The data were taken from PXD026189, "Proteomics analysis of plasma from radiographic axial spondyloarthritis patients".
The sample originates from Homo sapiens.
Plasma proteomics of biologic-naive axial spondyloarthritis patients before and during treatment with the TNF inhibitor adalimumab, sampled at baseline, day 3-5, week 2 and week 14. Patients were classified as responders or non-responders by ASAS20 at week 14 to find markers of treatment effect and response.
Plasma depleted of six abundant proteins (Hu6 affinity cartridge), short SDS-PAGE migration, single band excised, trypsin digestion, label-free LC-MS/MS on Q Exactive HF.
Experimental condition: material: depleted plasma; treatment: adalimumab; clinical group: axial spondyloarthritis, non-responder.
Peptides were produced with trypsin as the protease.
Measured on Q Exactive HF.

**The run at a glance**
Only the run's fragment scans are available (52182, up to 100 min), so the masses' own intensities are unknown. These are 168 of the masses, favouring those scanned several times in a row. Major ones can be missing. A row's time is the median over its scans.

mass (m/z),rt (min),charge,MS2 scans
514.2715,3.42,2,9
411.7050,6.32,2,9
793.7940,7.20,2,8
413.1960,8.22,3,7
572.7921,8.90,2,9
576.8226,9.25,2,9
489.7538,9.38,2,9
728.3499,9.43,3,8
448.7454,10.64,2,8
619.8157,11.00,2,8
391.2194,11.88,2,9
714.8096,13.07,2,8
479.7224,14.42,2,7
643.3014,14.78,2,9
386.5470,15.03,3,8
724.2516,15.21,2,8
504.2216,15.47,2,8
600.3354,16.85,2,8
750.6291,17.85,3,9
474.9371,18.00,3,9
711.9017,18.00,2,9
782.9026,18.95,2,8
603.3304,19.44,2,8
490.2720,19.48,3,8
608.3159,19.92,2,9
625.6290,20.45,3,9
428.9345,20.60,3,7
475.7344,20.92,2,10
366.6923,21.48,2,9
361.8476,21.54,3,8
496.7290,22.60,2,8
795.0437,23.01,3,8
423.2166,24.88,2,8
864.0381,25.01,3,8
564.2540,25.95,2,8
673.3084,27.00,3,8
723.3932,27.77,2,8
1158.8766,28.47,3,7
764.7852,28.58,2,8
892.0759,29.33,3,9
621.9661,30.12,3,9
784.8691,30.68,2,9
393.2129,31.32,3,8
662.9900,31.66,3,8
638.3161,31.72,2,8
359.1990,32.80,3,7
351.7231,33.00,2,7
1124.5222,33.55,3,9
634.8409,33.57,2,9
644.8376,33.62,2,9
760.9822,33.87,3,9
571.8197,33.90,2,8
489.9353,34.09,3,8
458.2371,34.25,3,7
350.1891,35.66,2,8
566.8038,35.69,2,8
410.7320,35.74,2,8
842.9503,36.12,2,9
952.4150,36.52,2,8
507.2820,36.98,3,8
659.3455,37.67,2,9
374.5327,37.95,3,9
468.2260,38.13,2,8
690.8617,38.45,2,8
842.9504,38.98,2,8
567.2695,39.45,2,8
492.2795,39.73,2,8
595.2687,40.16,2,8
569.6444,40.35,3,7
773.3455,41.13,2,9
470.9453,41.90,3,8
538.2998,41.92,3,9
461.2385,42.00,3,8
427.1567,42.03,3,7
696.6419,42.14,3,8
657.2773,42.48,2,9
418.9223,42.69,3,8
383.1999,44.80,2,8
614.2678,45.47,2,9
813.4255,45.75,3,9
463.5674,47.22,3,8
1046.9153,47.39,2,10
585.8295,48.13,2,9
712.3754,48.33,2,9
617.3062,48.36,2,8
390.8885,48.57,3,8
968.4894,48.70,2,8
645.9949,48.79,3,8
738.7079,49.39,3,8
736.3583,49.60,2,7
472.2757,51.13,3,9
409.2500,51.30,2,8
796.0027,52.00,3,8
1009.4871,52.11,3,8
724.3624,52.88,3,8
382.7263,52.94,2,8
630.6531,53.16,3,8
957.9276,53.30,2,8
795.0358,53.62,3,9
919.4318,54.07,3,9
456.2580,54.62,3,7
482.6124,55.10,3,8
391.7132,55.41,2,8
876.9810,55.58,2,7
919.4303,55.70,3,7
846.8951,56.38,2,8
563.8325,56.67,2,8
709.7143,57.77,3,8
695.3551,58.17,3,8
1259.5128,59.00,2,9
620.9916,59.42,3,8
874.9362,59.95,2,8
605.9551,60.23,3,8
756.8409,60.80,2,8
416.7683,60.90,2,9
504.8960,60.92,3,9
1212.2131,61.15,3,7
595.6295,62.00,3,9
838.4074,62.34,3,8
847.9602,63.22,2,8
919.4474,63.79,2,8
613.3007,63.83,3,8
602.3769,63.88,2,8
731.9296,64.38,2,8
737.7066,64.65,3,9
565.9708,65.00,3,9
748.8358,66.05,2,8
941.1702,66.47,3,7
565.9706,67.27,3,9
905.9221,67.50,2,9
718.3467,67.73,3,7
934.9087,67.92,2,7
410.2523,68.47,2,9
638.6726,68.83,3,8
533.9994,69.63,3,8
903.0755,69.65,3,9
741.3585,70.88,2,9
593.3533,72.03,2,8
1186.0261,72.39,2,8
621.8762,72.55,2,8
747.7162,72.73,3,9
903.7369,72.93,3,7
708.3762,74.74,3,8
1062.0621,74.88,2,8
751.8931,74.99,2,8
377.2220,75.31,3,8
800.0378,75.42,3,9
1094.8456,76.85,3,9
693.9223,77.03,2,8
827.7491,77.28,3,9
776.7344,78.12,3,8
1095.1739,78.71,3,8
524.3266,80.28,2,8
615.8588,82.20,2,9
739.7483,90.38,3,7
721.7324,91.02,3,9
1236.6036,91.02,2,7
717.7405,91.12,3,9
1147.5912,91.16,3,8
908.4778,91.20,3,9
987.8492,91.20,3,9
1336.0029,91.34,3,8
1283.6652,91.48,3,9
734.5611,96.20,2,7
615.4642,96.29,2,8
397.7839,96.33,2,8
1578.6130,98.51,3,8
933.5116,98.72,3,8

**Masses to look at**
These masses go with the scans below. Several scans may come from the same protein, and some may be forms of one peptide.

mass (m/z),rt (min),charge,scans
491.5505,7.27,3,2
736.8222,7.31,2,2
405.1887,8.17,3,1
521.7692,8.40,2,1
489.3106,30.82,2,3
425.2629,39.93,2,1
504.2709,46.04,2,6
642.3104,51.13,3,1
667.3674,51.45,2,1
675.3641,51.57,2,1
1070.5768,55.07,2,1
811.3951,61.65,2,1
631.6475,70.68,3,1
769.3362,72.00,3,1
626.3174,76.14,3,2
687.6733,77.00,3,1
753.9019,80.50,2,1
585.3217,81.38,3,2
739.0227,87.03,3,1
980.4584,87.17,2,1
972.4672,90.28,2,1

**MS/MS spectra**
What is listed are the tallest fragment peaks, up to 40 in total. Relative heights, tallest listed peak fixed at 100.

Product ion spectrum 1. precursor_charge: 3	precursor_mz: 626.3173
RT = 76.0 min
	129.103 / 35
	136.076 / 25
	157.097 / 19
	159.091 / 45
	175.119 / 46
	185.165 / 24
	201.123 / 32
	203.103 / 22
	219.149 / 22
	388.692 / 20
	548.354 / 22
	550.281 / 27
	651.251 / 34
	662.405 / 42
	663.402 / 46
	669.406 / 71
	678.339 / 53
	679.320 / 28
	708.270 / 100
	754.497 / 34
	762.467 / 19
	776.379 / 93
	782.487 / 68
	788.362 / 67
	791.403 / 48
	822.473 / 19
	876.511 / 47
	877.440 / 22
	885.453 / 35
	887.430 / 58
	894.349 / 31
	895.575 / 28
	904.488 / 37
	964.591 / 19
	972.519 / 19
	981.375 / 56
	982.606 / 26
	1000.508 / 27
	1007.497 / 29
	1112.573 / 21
Top hit: MREIEEVLTPEMLMR (confidence 99%)
Ion assignments: y1 = 175.119, y6++ = 388.692, y4 = 550.281, y5 = 679.320, y6 = 776.379, b6 = 788.362, y7 = 877.440, b7 = 887.430, a8 = 972.519, b8 = 1000.508
Likely also present: RLTLQGIISWGSGC[Carbamidomethyl]GDR [z=3] - y6 = 651.251, b6 = 669.406, y7 = 708.270, b7 = 782.487, y8 = 894.349, b8 = 895.575, b9 = 982.606

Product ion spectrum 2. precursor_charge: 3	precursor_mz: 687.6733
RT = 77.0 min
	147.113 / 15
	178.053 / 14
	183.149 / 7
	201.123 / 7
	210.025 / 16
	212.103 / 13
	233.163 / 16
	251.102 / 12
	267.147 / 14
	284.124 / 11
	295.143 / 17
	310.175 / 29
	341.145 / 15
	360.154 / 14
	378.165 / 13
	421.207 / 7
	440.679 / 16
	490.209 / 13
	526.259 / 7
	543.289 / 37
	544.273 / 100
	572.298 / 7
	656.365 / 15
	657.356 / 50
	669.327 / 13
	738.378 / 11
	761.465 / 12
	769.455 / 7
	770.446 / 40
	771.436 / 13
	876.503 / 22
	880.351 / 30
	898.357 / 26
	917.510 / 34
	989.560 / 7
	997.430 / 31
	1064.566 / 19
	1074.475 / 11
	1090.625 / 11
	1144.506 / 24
Top hit: M[Oxidation]DYKGDATVFFILPNQ[Deamidated]GK (confidence 45%); else M[Oxidation]DYKGDATVFFILPN[Deamidated]QGK (confidence 40%); else other (confidence 15%)
Ion assignments (first sequence): y1 = 147.113, internal TV = 201.123, internal PN = 212.103, internal FF-CO = 267.147, internal FF = 295.143, internal PNQ[Deamidated] = 341.145, b8-H2O++ = 440.679, b9-H2O++ = 490.209, y5 = 544.273, y6 = 657.356, y7 = 770.446, b8-H2O = 880.351, b8 = 898.357, y8 = 917.510, b9 = 997.430, y9 = 1064.566, b10 = 1144.506

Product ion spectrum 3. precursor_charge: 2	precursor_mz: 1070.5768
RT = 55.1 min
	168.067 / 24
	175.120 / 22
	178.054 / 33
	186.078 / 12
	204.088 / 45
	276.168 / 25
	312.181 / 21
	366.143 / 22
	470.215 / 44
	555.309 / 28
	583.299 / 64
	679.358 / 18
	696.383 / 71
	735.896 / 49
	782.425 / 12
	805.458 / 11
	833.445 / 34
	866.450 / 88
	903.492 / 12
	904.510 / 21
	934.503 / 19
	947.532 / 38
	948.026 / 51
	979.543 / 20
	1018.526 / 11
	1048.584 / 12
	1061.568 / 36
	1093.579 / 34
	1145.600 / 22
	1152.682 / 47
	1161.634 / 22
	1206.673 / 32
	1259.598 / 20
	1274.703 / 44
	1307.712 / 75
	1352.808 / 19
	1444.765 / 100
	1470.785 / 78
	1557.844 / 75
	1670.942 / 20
Top hit: GFQHLLHTLNLPGHGLETR (confidence 99%)
Ion assignments: y1 = 175.120, y2 = 276.168, b4 = 470.215, a5 = 555.309, b5 = 583.299, b6-NH3 = 679.358, b6 = 696.383, b7 = 833.445, y8 = 866.450, y16++ = 904.510, b8 = 934.503, y9 = 979.543, precursor-H2O++ = 1061.568, y10 = 1093.579, b10 = 1161.634, y11 = 1206.673, b11 = 1274.703, y12 = 1307.712, y13 = 1444.765, y14 = 1557.844, y15 = 1670.942

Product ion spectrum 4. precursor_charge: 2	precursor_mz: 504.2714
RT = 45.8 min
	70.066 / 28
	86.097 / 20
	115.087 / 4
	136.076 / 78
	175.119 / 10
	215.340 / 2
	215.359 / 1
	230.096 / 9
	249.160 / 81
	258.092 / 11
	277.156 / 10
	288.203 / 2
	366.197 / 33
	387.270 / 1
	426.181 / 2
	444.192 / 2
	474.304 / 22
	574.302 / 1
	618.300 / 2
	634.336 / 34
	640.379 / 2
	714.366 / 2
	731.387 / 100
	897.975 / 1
Top hit: YLPC[Carbamidomethyl]SVLR (confidence 99%)
Ion assignments: Imm-P = 70.066, Imm-L/I = 86.097, Imm-Y = 136.076, y1 = 175.119, internal PC[Carbamidomethyl]-CO = 230.096, a2 = 249.160, internal PC[Carbamidomethyl] = 258.092, b2 = 277.156, y2 = 288.203, y6++ = 366.197, y3 = 387.270, internal PC[Carbamidomethyl]SV = 444.192, y4 = 474.304, y5 = 634.336, y6-NH3 = 714.366, y6 = 731.387

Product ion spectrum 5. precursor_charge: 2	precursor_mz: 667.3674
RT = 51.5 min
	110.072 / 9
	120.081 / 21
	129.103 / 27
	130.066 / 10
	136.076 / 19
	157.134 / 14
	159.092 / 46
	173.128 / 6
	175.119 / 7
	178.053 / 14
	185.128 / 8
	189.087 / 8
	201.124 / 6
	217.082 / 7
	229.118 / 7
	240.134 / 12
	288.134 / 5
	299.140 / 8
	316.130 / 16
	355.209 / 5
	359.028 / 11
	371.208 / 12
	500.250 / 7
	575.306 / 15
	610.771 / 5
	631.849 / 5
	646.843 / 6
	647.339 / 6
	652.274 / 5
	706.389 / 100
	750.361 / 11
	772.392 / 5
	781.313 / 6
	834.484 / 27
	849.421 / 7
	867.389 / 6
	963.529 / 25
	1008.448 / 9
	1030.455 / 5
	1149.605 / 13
Top hit: ALWEKPFISSR (confidence 99%)
Ion assignments: Imm-F = 120.081, a2 = 157.134, Imm-W = 159.092, internal IS-CO = 173.128, y1 = 175.119, b2 = 185.128, internal IS = 201.124, internal WE-CO = 288.134, internal WE = 316.130, b3 = 371.208, b4 = 500.250, y9++ = 575.306, y10++ = 631.849, y6 = 706.389, y7 = 834.484, y8 = 963.529, y9 = 1149.605

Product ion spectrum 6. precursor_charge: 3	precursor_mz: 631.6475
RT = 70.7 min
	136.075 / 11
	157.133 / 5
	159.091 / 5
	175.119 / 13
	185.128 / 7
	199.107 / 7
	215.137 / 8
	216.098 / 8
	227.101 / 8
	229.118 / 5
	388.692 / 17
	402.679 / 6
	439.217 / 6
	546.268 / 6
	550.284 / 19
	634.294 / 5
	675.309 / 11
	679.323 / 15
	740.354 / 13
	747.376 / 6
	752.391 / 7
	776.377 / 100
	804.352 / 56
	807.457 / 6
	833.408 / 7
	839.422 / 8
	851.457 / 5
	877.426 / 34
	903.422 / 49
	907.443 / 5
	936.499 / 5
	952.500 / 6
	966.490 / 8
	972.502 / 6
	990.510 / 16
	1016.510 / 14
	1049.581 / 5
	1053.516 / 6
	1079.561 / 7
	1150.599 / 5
Against scan 1, this peptide measures about 15.99 Da heavier. Recurring here: that scan's y1, y4, y5, y6, y6++ and y7. Moved by the same mass: that scan's b6 to 804.352, b7 to 903.422, b8 to 1016.510.
Top hit: M[Oxidation]REIEEVLTPEMLMR (confidence 99%)
Ion assignments: y1 = 175.119, internal TP = 199.107, internal LT = 215.137, internal PE = 227.101, internal EV = 229.118, y6++ = 388.692, b6++ = 402.679, y7++ = 439.217, b4 = 546.268, y4 = 550.284, b5 = 675.309, y5 = 679.323, b6-CH4SO = 740.354, y6 = 776.377, b6 = 804.352, b7-CH4SO = 839.422, y7 = 877.426, b7 = 903.422, y8-H2O = 972.502, y8 = 990.510, b8 = 1016.510

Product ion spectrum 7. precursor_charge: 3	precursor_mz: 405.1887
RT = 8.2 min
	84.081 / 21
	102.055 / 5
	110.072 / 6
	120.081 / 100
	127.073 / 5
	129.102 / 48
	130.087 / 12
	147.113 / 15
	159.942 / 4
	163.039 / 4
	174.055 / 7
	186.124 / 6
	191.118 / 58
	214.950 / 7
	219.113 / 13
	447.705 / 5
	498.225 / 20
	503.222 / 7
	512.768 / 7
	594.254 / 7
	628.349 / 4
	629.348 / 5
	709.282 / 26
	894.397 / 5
Top hit: AFTGKDC[Carbamidomethyl]GTEK (confidence 99%)
Ion assignments: Imm-K-NH3 = 84.081, Imm-E = 102.055, Imm-F = 120.081, y1-H2O = 129.102, y1-NH3 = 130.087, y1 = 147.113, internal GK = 186.124, a2 = 191.118, b2 = 219.113, y8++ = 447.705, y9++ = 498.225, y5 = 594.254, y6 = 709.282, y8 = 894.397

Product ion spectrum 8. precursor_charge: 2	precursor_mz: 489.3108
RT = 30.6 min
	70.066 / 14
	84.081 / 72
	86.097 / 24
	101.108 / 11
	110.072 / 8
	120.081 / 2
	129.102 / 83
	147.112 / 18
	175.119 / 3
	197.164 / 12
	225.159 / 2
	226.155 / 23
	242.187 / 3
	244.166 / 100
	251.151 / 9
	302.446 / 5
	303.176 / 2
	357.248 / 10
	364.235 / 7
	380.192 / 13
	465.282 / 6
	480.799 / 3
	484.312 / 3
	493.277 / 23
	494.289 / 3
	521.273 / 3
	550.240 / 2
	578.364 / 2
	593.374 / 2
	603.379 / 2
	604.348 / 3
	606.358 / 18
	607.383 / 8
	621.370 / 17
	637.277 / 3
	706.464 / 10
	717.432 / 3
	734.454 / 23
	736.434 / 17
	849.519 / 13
Top hit: KLELHLPK (confidence 99%)
Ion assignments: Imm-P = 70.066, Imm-K-NH3 = 84.081, Imm-L/I = 86.097, a1 = 101.108, Imm-H = 110.072, y1-H2O = 129.102, y1 = 147.112, b2-NH3 = 225.159, y2-H2O = 226.155, b2 = 242.187, y2 = 244.166, internal LH = 251.151, y3 = 357.248, internal LHL = 364.235, internal ELH = 380.192, precursor-NH3++ = 480.799, b4 = 484.312, internal LELH = 493.277, a5 = 593.374, b5-NH3 = 604.348, b5 = 621.370, a6 = 706.464, b6-NH3 = 717.432, b6 = 734.454, y6 = 736.434, y7 = 849.519

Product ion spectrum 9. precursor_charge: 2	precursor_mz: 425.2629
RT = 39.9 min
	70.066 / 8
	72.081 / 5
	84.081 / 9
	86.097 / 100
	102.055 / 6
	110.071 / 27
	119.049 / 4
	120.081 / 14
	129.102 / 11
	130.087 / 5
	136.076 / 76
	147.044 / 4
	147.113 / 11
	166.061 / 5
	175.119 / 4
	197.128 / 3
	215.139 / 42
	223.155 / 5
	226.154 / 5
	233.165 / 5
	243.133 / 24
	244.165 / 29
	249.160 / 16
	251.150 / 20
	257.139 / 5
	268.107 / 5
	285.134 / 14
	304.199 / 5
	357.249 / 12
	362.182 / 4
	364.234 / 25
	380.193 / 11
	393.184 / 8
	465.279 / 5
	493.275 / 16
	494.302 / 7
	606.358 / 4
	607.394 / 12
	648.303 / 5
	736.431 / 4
Relative to scan 8, this peptide measures about 128.10 Da lighter. Recurring here: that scan's y1, y2, y3 and y6. Shifted by that mass: scan 8's b5 to 493.275 (b4 here), b6 to 606.358 (b5 here).
Top hit: LELHLPK (confidence 99%)
Ion assignments: Imm-P = 70.066, Imm-K-NH3 = 84.081, Imm-L/I = 86.097, Imm-E = 102.055, Imm-H = 110.071, y1-H2O = 129.102, y1-NH3 = 130.087, y1 = 147.113, a2 = 215.139, internal LH-CO = 223.155, y2-H2O = 226.154, b2 = 243.133, y2 = 244.165, internal LH = 251.150, y5++ = 304.199, y3 = 357.249, internal ELH-H2O = 362.182, internal LHL = 364.234, internal ELH = 380.193, a4 = 465.279, b4 = 493.275, y4 = 494.302, b5 = 606.358, y5 = 607.394, y6 = 736.431

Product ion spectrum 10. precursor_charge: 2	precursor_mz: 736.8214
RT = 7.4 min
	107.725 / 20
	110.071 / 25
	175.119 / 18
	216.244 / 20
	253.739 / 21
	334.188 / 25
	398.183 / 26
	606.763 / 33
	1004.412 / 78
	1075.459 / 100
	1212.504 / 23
Top hit: M[Oxidation]LHAC[Carbamidomethyl]TSEGSAHR (confidence 90%)
Ion assignments: Imm-H = 110.071, y1 = 175.119, b3-CH4SO = 334.188, b3 = 398.183, y11++ = 606.763, y9 = 1004.412, y10 = 1075.459, y11 = 1212.504

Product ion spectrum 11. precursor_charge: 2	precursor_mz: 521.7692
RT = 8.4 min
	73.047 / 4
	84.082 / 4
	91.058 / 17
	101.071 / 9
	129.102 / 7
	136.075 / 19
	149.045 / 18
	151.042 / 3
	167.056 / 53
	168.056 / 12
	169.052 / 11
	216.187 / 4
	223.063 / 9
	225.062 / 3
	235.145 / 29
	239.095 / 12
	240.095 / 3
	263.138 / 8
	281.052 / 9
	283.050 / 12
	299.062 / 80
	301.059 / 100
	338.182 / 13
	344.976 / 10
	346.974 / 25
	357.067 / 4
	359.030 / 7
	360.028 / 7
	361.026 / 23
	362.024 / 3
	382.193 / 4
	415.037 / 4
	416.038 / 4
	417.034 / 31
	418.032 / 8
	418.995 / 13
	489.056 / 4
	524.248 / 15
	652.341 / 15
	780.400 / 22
Top hit: YVQKGEYR (confidence 99%)
Ion assignments: Imm-K-NH3 = 84.082, Imm-Q = 101.071, Imm-Y = 136.075, a2 = 235.145, b2 = 263.138, y2 = 338.182, y6-NH3++ = 382.193, y4 = 524.248, y5 = 652.341, y6 = 780.400

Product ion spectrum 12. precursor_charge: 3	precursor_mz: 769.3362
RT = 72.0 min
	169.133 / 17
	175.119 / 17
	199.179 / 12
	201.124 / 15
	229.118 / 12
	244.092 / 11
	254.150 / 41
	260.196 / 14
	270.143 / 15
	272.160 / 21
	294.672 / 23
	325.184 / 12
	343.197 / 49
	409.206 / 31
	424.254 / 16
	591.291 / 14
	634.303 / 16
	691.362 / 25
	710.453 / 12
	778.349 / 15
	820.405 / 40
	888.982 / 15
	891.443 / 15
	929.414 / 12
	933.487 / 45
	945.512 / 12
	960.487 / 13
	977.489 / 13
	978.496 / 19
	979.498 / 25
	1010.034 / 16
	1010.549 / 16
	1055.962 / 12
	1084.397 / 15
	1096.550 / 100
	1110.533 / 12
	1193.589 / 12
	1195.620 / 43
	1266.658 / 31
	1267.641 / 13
Top hit: C[Pyro-carbamidomethyl]FDETRYEYLEGGDRWAR (confidence 35%); else other (confidence 65%)
Ion assignments: y1 = 175.119, y4++ = 294.672, y7++ = 409.206, y15+++ = 634.303, y8-NH3 = 929.414, b8 = 1084.397

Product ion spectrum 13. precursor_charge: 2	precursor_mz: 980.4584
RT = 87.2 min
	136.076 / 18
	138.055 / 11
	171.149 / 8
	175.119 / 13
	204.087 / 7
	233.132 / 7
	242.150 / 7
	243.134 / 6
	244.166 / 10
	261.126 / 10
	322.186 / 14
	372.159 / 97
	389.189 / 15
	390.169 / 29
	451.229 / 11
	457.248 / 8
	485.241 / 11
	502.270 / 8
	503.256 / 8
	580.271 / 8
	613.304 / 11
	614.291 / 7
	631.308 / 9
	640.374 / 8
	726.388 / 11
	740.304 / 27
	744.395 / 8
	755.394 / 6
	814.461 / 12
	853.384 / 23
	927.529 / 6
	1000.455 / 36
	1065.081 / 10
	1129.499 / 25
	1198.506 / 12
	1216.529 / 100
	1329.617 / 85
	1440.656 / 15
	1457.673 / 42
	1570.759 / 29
Top hit: ELM[Oxidation]LQLSEFLC[Carbamidomethyl]EEFR (confidence 90%)
Ion assignments: y1 = 175.119, internal LM[Oxidation]-CO = 233.132, internal LQ = 242.150, b2 = 243.134, internal LM[Oxidation] = 261.126, y2 = 322.186, b3-H2O = 372.159, b3 = 390.169, y3 = 451.229, b4-H2O = 485.241, internal LM[Oxidation]LQ = 502.270, b4 = 503.256, y4 = 580.271, b5-H2O = 613.304, b5-NH3 = 614.291, b5 = 631.308, b6-H2O = 726.388, y5 = 740.304, b6 = 744.395, y6 = 853.384, y7 = 1000.455, y8 = 1129.499, y9 = 1216.529, y10 = 1329.617, y11-NH3 = 1440.656, y11 = 1457.673, y12 = 1570.759

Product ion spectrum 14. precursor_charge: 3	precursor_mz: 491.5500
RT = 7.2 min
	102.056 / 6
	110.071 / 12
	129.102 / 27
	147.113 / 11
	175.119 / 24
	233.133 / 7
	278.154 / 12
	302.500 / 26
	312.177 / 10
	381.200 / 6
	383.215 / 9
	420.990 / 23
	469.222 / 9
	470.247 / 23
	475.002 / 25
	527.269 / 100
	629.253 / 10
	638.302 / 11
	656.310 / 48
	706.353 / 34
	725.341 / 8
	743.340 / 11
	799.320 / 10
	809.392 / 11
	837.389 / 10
Top hit: M[Oxidation]LHAC[Carbamidomethyl]TSEGSAHR (confidence 99%)
Ion assignments: Imm-E = 102.056, Imm-H = 110.071, y1 = 175.119, a2 = 233.133, y2 = 312.177, y3 = 383.215, b4 = 469.222, y4 = 470.247, y5 = 527.269, b5 = 629.253, y6-H2O = 638.302, y6 = 656.310, y7 = 743.340, b7-H2O = 799.320

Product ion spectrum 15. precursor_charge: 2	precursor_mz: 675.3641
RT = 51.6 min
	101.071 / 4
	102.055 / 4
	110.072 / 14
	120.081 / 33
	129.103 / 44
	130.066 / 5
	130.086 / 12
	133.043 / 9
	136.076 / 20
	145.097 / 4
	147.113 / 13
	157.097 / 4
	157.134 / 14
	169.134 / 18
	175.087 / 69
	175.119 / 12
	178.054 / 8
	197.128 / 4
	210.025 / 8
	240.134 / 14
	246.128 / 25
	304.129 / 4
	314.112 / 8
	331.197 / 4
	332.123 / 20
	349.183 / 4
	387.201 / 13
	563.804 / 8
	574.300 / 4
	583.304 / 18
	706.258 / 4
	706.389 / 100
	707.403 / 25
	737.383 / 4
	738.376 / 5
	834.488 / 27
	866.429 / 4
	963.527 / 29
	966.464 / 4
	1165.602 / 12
Compared with scan 5, the neutral mass is about 15.99 Da heavier. Shared peaks include scan 5's y1, y6, y7 and y8. Moved by the same mass, divided by the ion's charge: scan 5's b3 to 387.201, y9 to 1165.602, y9++ to 583.304.
Top hit: ALW[Oxidation]EKPFISSR (confidence 90%)
Ion assignments: Imm-E = 102.055, Imm-F = 120.081, a2 = 157.134, y1 = 175.119, internal W[Oxidation]E-CO = 304.129, internal W[Oxidation]E-H2O = 314.112, internal W[Oxidation]E = 332.123, y3 = 349.183, b3 = 387.201, y9-H2O++ = 574.300, y9++ = 583.304, y6 = 706.389, y7 = 834.488, y8 = 963.527, y9 = 1165.602

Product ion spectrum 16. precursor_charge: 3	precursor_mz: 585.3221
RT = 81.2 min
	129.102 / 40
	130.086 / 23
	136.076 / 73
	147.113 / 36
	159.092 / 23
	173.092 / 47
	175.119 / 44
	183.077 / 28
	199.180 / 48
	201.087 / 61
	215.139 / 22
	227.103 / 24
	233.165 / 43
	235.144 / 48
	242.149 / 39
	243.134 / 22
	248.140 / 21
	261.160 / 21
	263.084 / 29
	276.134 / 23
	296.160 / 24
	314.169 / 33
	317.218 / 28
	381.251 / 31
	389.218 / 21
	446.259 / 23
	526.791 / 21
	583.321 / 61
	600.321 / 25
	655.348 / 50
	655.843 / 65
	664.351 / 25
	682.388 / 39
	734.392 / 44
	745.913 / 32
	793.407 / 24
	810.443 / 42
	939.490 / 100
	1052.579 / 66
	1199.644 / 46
Top hit: EALIQFLEQVHQ[Deamidated]GIK (confidence 99%)
Ion assignments: y1-H2O = 129.102, y1-NH3 = 130.086, y1 = 147.113, a2 = 173.092, b2-H2O = 183.077, b2 = 201.087, internal LE-CO = 215.139, internal FL-CO = 233.165, internal IQ = 242.149, internal LE = 243.134, internal QF-CO = 248.140, internal FL = 261.160, internal QF = 276.134, b3-H2O = 296.160, b3 = 314.169, y3 = 317.218, internal IQF = 389.218, y4 = 446.259, y9++ = 526.791, y5 = 583.321, y10++ = 600.321, y11-H2O++ = 655.348, y11-NH3++ = 655.843, y11++ = 664.351, y6 = 682.388, y7-NH3 = 793.407, y7 = 810.443, y8 = 939.490, y9 = 1052.579, y10 = 1199.644

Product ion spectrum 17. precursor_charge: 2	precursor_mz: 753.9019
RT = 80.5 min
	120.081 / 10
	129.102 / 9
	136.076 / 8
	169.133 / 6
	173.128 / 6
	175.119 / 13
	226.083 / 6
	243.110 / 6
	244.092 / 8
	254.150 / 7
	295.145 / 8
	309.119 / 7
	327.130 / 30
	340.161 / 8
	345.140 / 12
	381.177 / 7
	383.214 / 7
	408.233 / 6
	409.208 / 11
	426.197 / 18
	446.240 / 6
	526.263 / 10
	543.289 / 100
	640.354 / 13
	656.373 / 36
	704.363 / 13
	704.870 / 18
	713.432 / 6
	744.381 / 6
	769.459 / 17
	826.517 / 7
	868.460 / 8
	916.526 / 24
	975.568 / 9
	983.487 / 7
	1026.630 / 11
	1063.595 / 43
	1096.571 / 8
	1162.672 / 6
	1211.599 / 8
Top hit: GDATVFFILPNQGK (confidence 99%)
Ion assignments: Imm-F = 120.081, y1-H2O = 129.102, b3-H2O = 226.083, internal NQ = 243.110, b3 = 244.092, internal FF = 295.145, b4-H2O = 327.130, internal PNQ = 340.161, b4 = 345.140, b5-H2O = 426.197, y4 = 446.240, y5-NH3 = 526.263, y5 = 543.289, y6 = 656.373, y7 = 769.459, y8 = 916.526, y9 = 1063.595, y10 = 1162.672

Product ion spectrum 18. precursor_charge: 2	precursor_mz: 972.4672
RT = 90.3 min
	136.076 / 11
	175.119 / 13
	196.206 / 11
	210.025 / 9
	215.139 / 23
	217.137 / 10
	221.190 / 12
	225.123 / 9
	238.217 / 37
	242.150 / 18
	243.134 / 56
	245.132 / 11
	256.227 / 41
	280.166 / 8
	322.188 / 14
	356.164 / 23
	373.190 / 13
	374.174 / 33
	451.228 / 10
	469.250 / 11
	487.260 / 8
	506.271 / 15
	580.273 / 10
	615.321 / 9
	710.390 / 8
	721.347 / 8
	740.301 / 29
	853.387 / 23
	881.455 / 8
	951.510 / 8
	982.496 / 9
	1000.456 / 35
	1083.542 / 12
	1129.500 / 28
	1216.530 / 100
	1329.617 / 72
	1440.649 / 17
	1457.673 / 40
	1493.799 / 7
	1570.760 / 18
Against scan 13, the neutral mass is about 15.98 Da lighter. Shared peaks include scan 13's y5, y6, y7, y8, y9, y10, y11 and y12. Shifted by that mass: scan 13's b5 to 615.321.
Top hit: ELMLQLSEFLC[Carbamidomethyl]EEFR (confidence 99%)
Ion assignments: y1 = 175.119, a2 = 215.139, internal LM-CO = 217.137, b2-H2O = 225.123, internal LQ = 242.150, b2 = 243.134, internal LM = 245.132, y2 = 322.188, b3-H2O = 356.164, internal MLQ = 373.190, b3 = 374.174, y3 = 451.228, b4-H2O = 469.250, b4 = 487.260, y4 = 580.273, b5 = 615.321, b6-H2O = 710.390, y5 = 740.301, y6 = 853.387, y7 = 1000.456, y8 = 1129.500, y9 = 1216.530, y10 = 1329.617, y11-NH3 = 1440.649, y11 = 1457.673, y12 = 1570.760

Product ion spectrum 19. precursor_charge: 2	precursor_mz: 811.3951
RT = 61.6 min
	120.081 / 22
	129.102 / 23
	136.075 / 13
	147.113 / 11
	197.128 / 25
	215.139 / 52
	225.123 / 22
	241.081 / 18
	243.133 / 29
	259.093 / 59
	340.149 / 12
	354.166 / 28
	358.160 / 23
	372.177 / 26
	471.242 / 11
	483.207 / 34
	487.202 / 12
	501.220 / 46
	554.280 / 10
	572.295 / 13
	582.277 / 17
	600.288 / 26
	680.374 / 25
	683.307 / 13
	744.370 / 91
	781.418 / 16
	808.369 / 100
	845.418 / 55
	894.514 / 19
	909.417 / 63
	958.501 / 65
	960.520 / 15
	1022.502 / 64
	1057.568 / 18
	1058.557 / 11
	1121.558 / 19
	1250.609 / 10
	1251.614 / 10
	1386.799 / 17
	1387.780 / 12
Top hit: EIEEVLTPEM[Oxidation]LM[Oxidation]R (confidence 98%)
Ion assignments: a2 = 215.139, b2-H2O = 225.123, internal EE-H2O = 241.081, b2 = 243.133, internal EE = 259.093, internal EEV-H2O = 340.149, b3-H2O = 354.166, internal EEV = 358.160, b3 = 372.177, internal IEEV = 471.242, b4-H2O = 483.207, b4 = 501.220, a5 = 572.295, y4 = 582.277, b5 = 600.288, y6-CH4SO = 744.370, y6 = 808.369, y7-CH4SO = 845.418, y7 = 909.417, y8-CH4SO = 958.501, y8 = 1022.502, y9-CH4SO = 1057.568, y10 = 1250.609, y10 13C = 1251.614

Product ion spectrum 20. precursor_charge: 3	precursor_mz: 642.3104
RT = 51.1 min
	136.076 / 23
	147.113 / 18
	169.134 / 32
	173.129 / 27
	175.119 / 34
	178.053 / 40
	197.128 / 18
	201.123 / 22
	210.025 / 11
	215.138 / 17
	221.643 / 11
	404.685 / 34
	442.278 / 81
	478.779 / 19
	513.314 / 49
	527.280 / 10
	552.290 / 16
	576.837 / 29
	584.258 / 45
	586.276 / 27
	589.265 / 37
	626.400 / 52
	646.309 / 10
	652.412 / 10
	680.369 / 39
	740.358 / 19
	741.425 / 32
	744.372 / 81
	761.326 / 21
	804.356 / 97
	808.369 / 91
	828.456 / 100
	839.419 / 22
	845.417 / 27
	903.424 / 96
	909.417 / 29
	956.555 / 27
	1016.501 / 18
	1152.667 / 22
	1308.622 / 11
Top hit: M[Oxidation]REIEEVLTPEM[Dioxidation]LMR (confidence 25%); else M[Oxidation]REIEEVLTPEMLM[Dioxidation]R (confidence 15%); else other (confidence 60%)
Ion assignments (first sequence): y1 = 175.119, y6++ = 404.685, b6-CH4SO = 740.358, b6 = 804.356, y6 = 808.369, b7 = 903.424, y7 = 909.417, b8 = 1016.501

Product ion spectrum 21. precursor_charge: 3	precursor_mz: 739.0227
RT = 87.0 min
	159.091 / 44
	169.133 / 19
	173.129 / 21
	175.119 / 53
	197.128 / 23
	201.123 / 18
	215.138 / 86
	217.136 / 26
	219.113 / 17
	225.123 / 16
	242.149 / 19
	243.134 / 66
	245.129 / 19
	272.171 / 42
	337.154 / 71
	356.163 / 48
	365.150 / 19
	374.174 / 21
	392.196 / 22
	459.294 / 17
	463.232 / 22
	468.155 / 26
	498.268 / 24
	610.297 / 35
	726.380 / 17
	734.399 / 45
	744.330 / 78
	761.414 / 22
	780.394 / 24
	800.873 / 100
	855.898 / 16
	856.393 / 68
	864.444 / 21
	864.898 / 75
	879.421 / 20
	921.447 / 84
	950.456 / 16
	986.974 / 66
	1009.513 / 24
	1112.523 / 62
Relative to scan 18, this peptide measures about 271.13 Da heavier. The peaks in common include scan 18's b2, b3 and y1.
Top hit: ELMLQLSEFLC[Carbamidomethyl]EEFRN[Deamidated]R (confidence 85%); else other (confidence 15%)
Ion assignments: internal LS-CO = 173.129, y1 = 175.119, internal LS = 201.123, a2 = 215.138, b2-H2O = 225.123, internal LQ = 242.149, b2 = 243.134, b3-H2O = 356.163, b3 = 374.174, y11++ = 744.330, y12++ = 800.873, y13-H2O++ = 855.898, y13-NH3++ = 856.393, y13++ = 864.898, y14++ = 921.447, y15++ = 986.974

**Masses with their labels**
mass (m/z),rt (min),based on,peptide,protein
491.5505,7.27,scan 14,M[Oxidation]LHAC[Carbamidomethyl]TSEGSAHR,HGFAC
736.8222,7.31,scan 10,M[Oxidation]LHAC[Carbamidomethyl]TSEGSAHR,HGFAC
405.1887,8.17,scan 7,AFTGKDC[Carbamidomethyl]GTEK,HGFAC
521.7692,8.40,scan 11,YVQKGEYR,CD44
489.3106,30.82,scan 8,KLELHLPK,SERPINA4
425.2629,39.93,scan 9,LELHLPK,SERPINA4
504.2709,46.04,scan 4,YLPC[Carbamidomethyl]SVLR,SERPINA4
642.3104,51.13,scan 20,M[Oxidation]REIEEVLTPEM[Dioxidation]LMR (only a guess),"SERPINA4, if the peptide is right"
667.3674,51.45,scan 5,ALWEKPFISSR,SERPINA4
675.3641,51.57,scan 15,ALW[Oxidation]EKPFISSR,SERPINA4
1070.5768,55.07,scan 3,GFQHLLHTLNLPGHGLETR,SERPINA4
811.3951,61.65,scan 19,EIEEVLTPEM[Oxidation]LM[Oxidation]R,SERPINA4
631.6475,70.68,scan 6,M[Oxidation]REIEEVLTPEMLMR,SERPINA4
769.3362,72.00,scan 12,C[Pyro-carbamidomethyl]FDETRYEYLEGGDRWAR (only a guess),"HGFAC, if the peptide is right"
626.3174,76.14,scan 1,MREIEEVLTPEMLMR,SERPINA4
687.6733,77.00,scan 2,M[Oxidation]DYKGDATVFFILPNQ[Deamidated]GK (site uncertain),SERPINA4
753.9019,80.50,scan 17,GDATVFFILPNQGK,SERPINA4
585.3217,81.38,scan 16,EALIQFLEQVHQ[Deamidated]GIK,CPN1
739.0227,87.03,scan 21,ELMLQLSEFLC[Carbamidomethyl]EEFRN[Deamidated]R,CPN1
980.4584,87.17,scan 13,ELM[Oxidation]LQLSEFLC[Carbamidomethyl]EEFR,CPN1
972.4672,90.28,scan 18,ELMLQLSEFLC[Carbamidomethyl]EEFR,CPN1

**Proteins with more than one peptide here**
- Scans 1, 2, 3, 4, 5, 6, 8, 9, 15, 17 and 19: 9 peptides of Kallistatin (SERPINA4, P29622). These scans cover residues 120-138, 217-227, 260-300 and 313-320 of its 427 residues. Scan 20 may belong here too.
- Scans 7, 10 and 14: 2 peptides of Hepatocyte growth factor activator serine protease (HGFAC, Q04756). These scans cover residues 118-130 and 191-201 of its 655 residues. Scan 12 may belong here too.
- Scans 13, 16, 18 and 21: 3 peptides of Carboxypeptidase N catalytic chain (CPN1, P15169). These scans cover residues 94-110 and 329-343 of its 458 residues.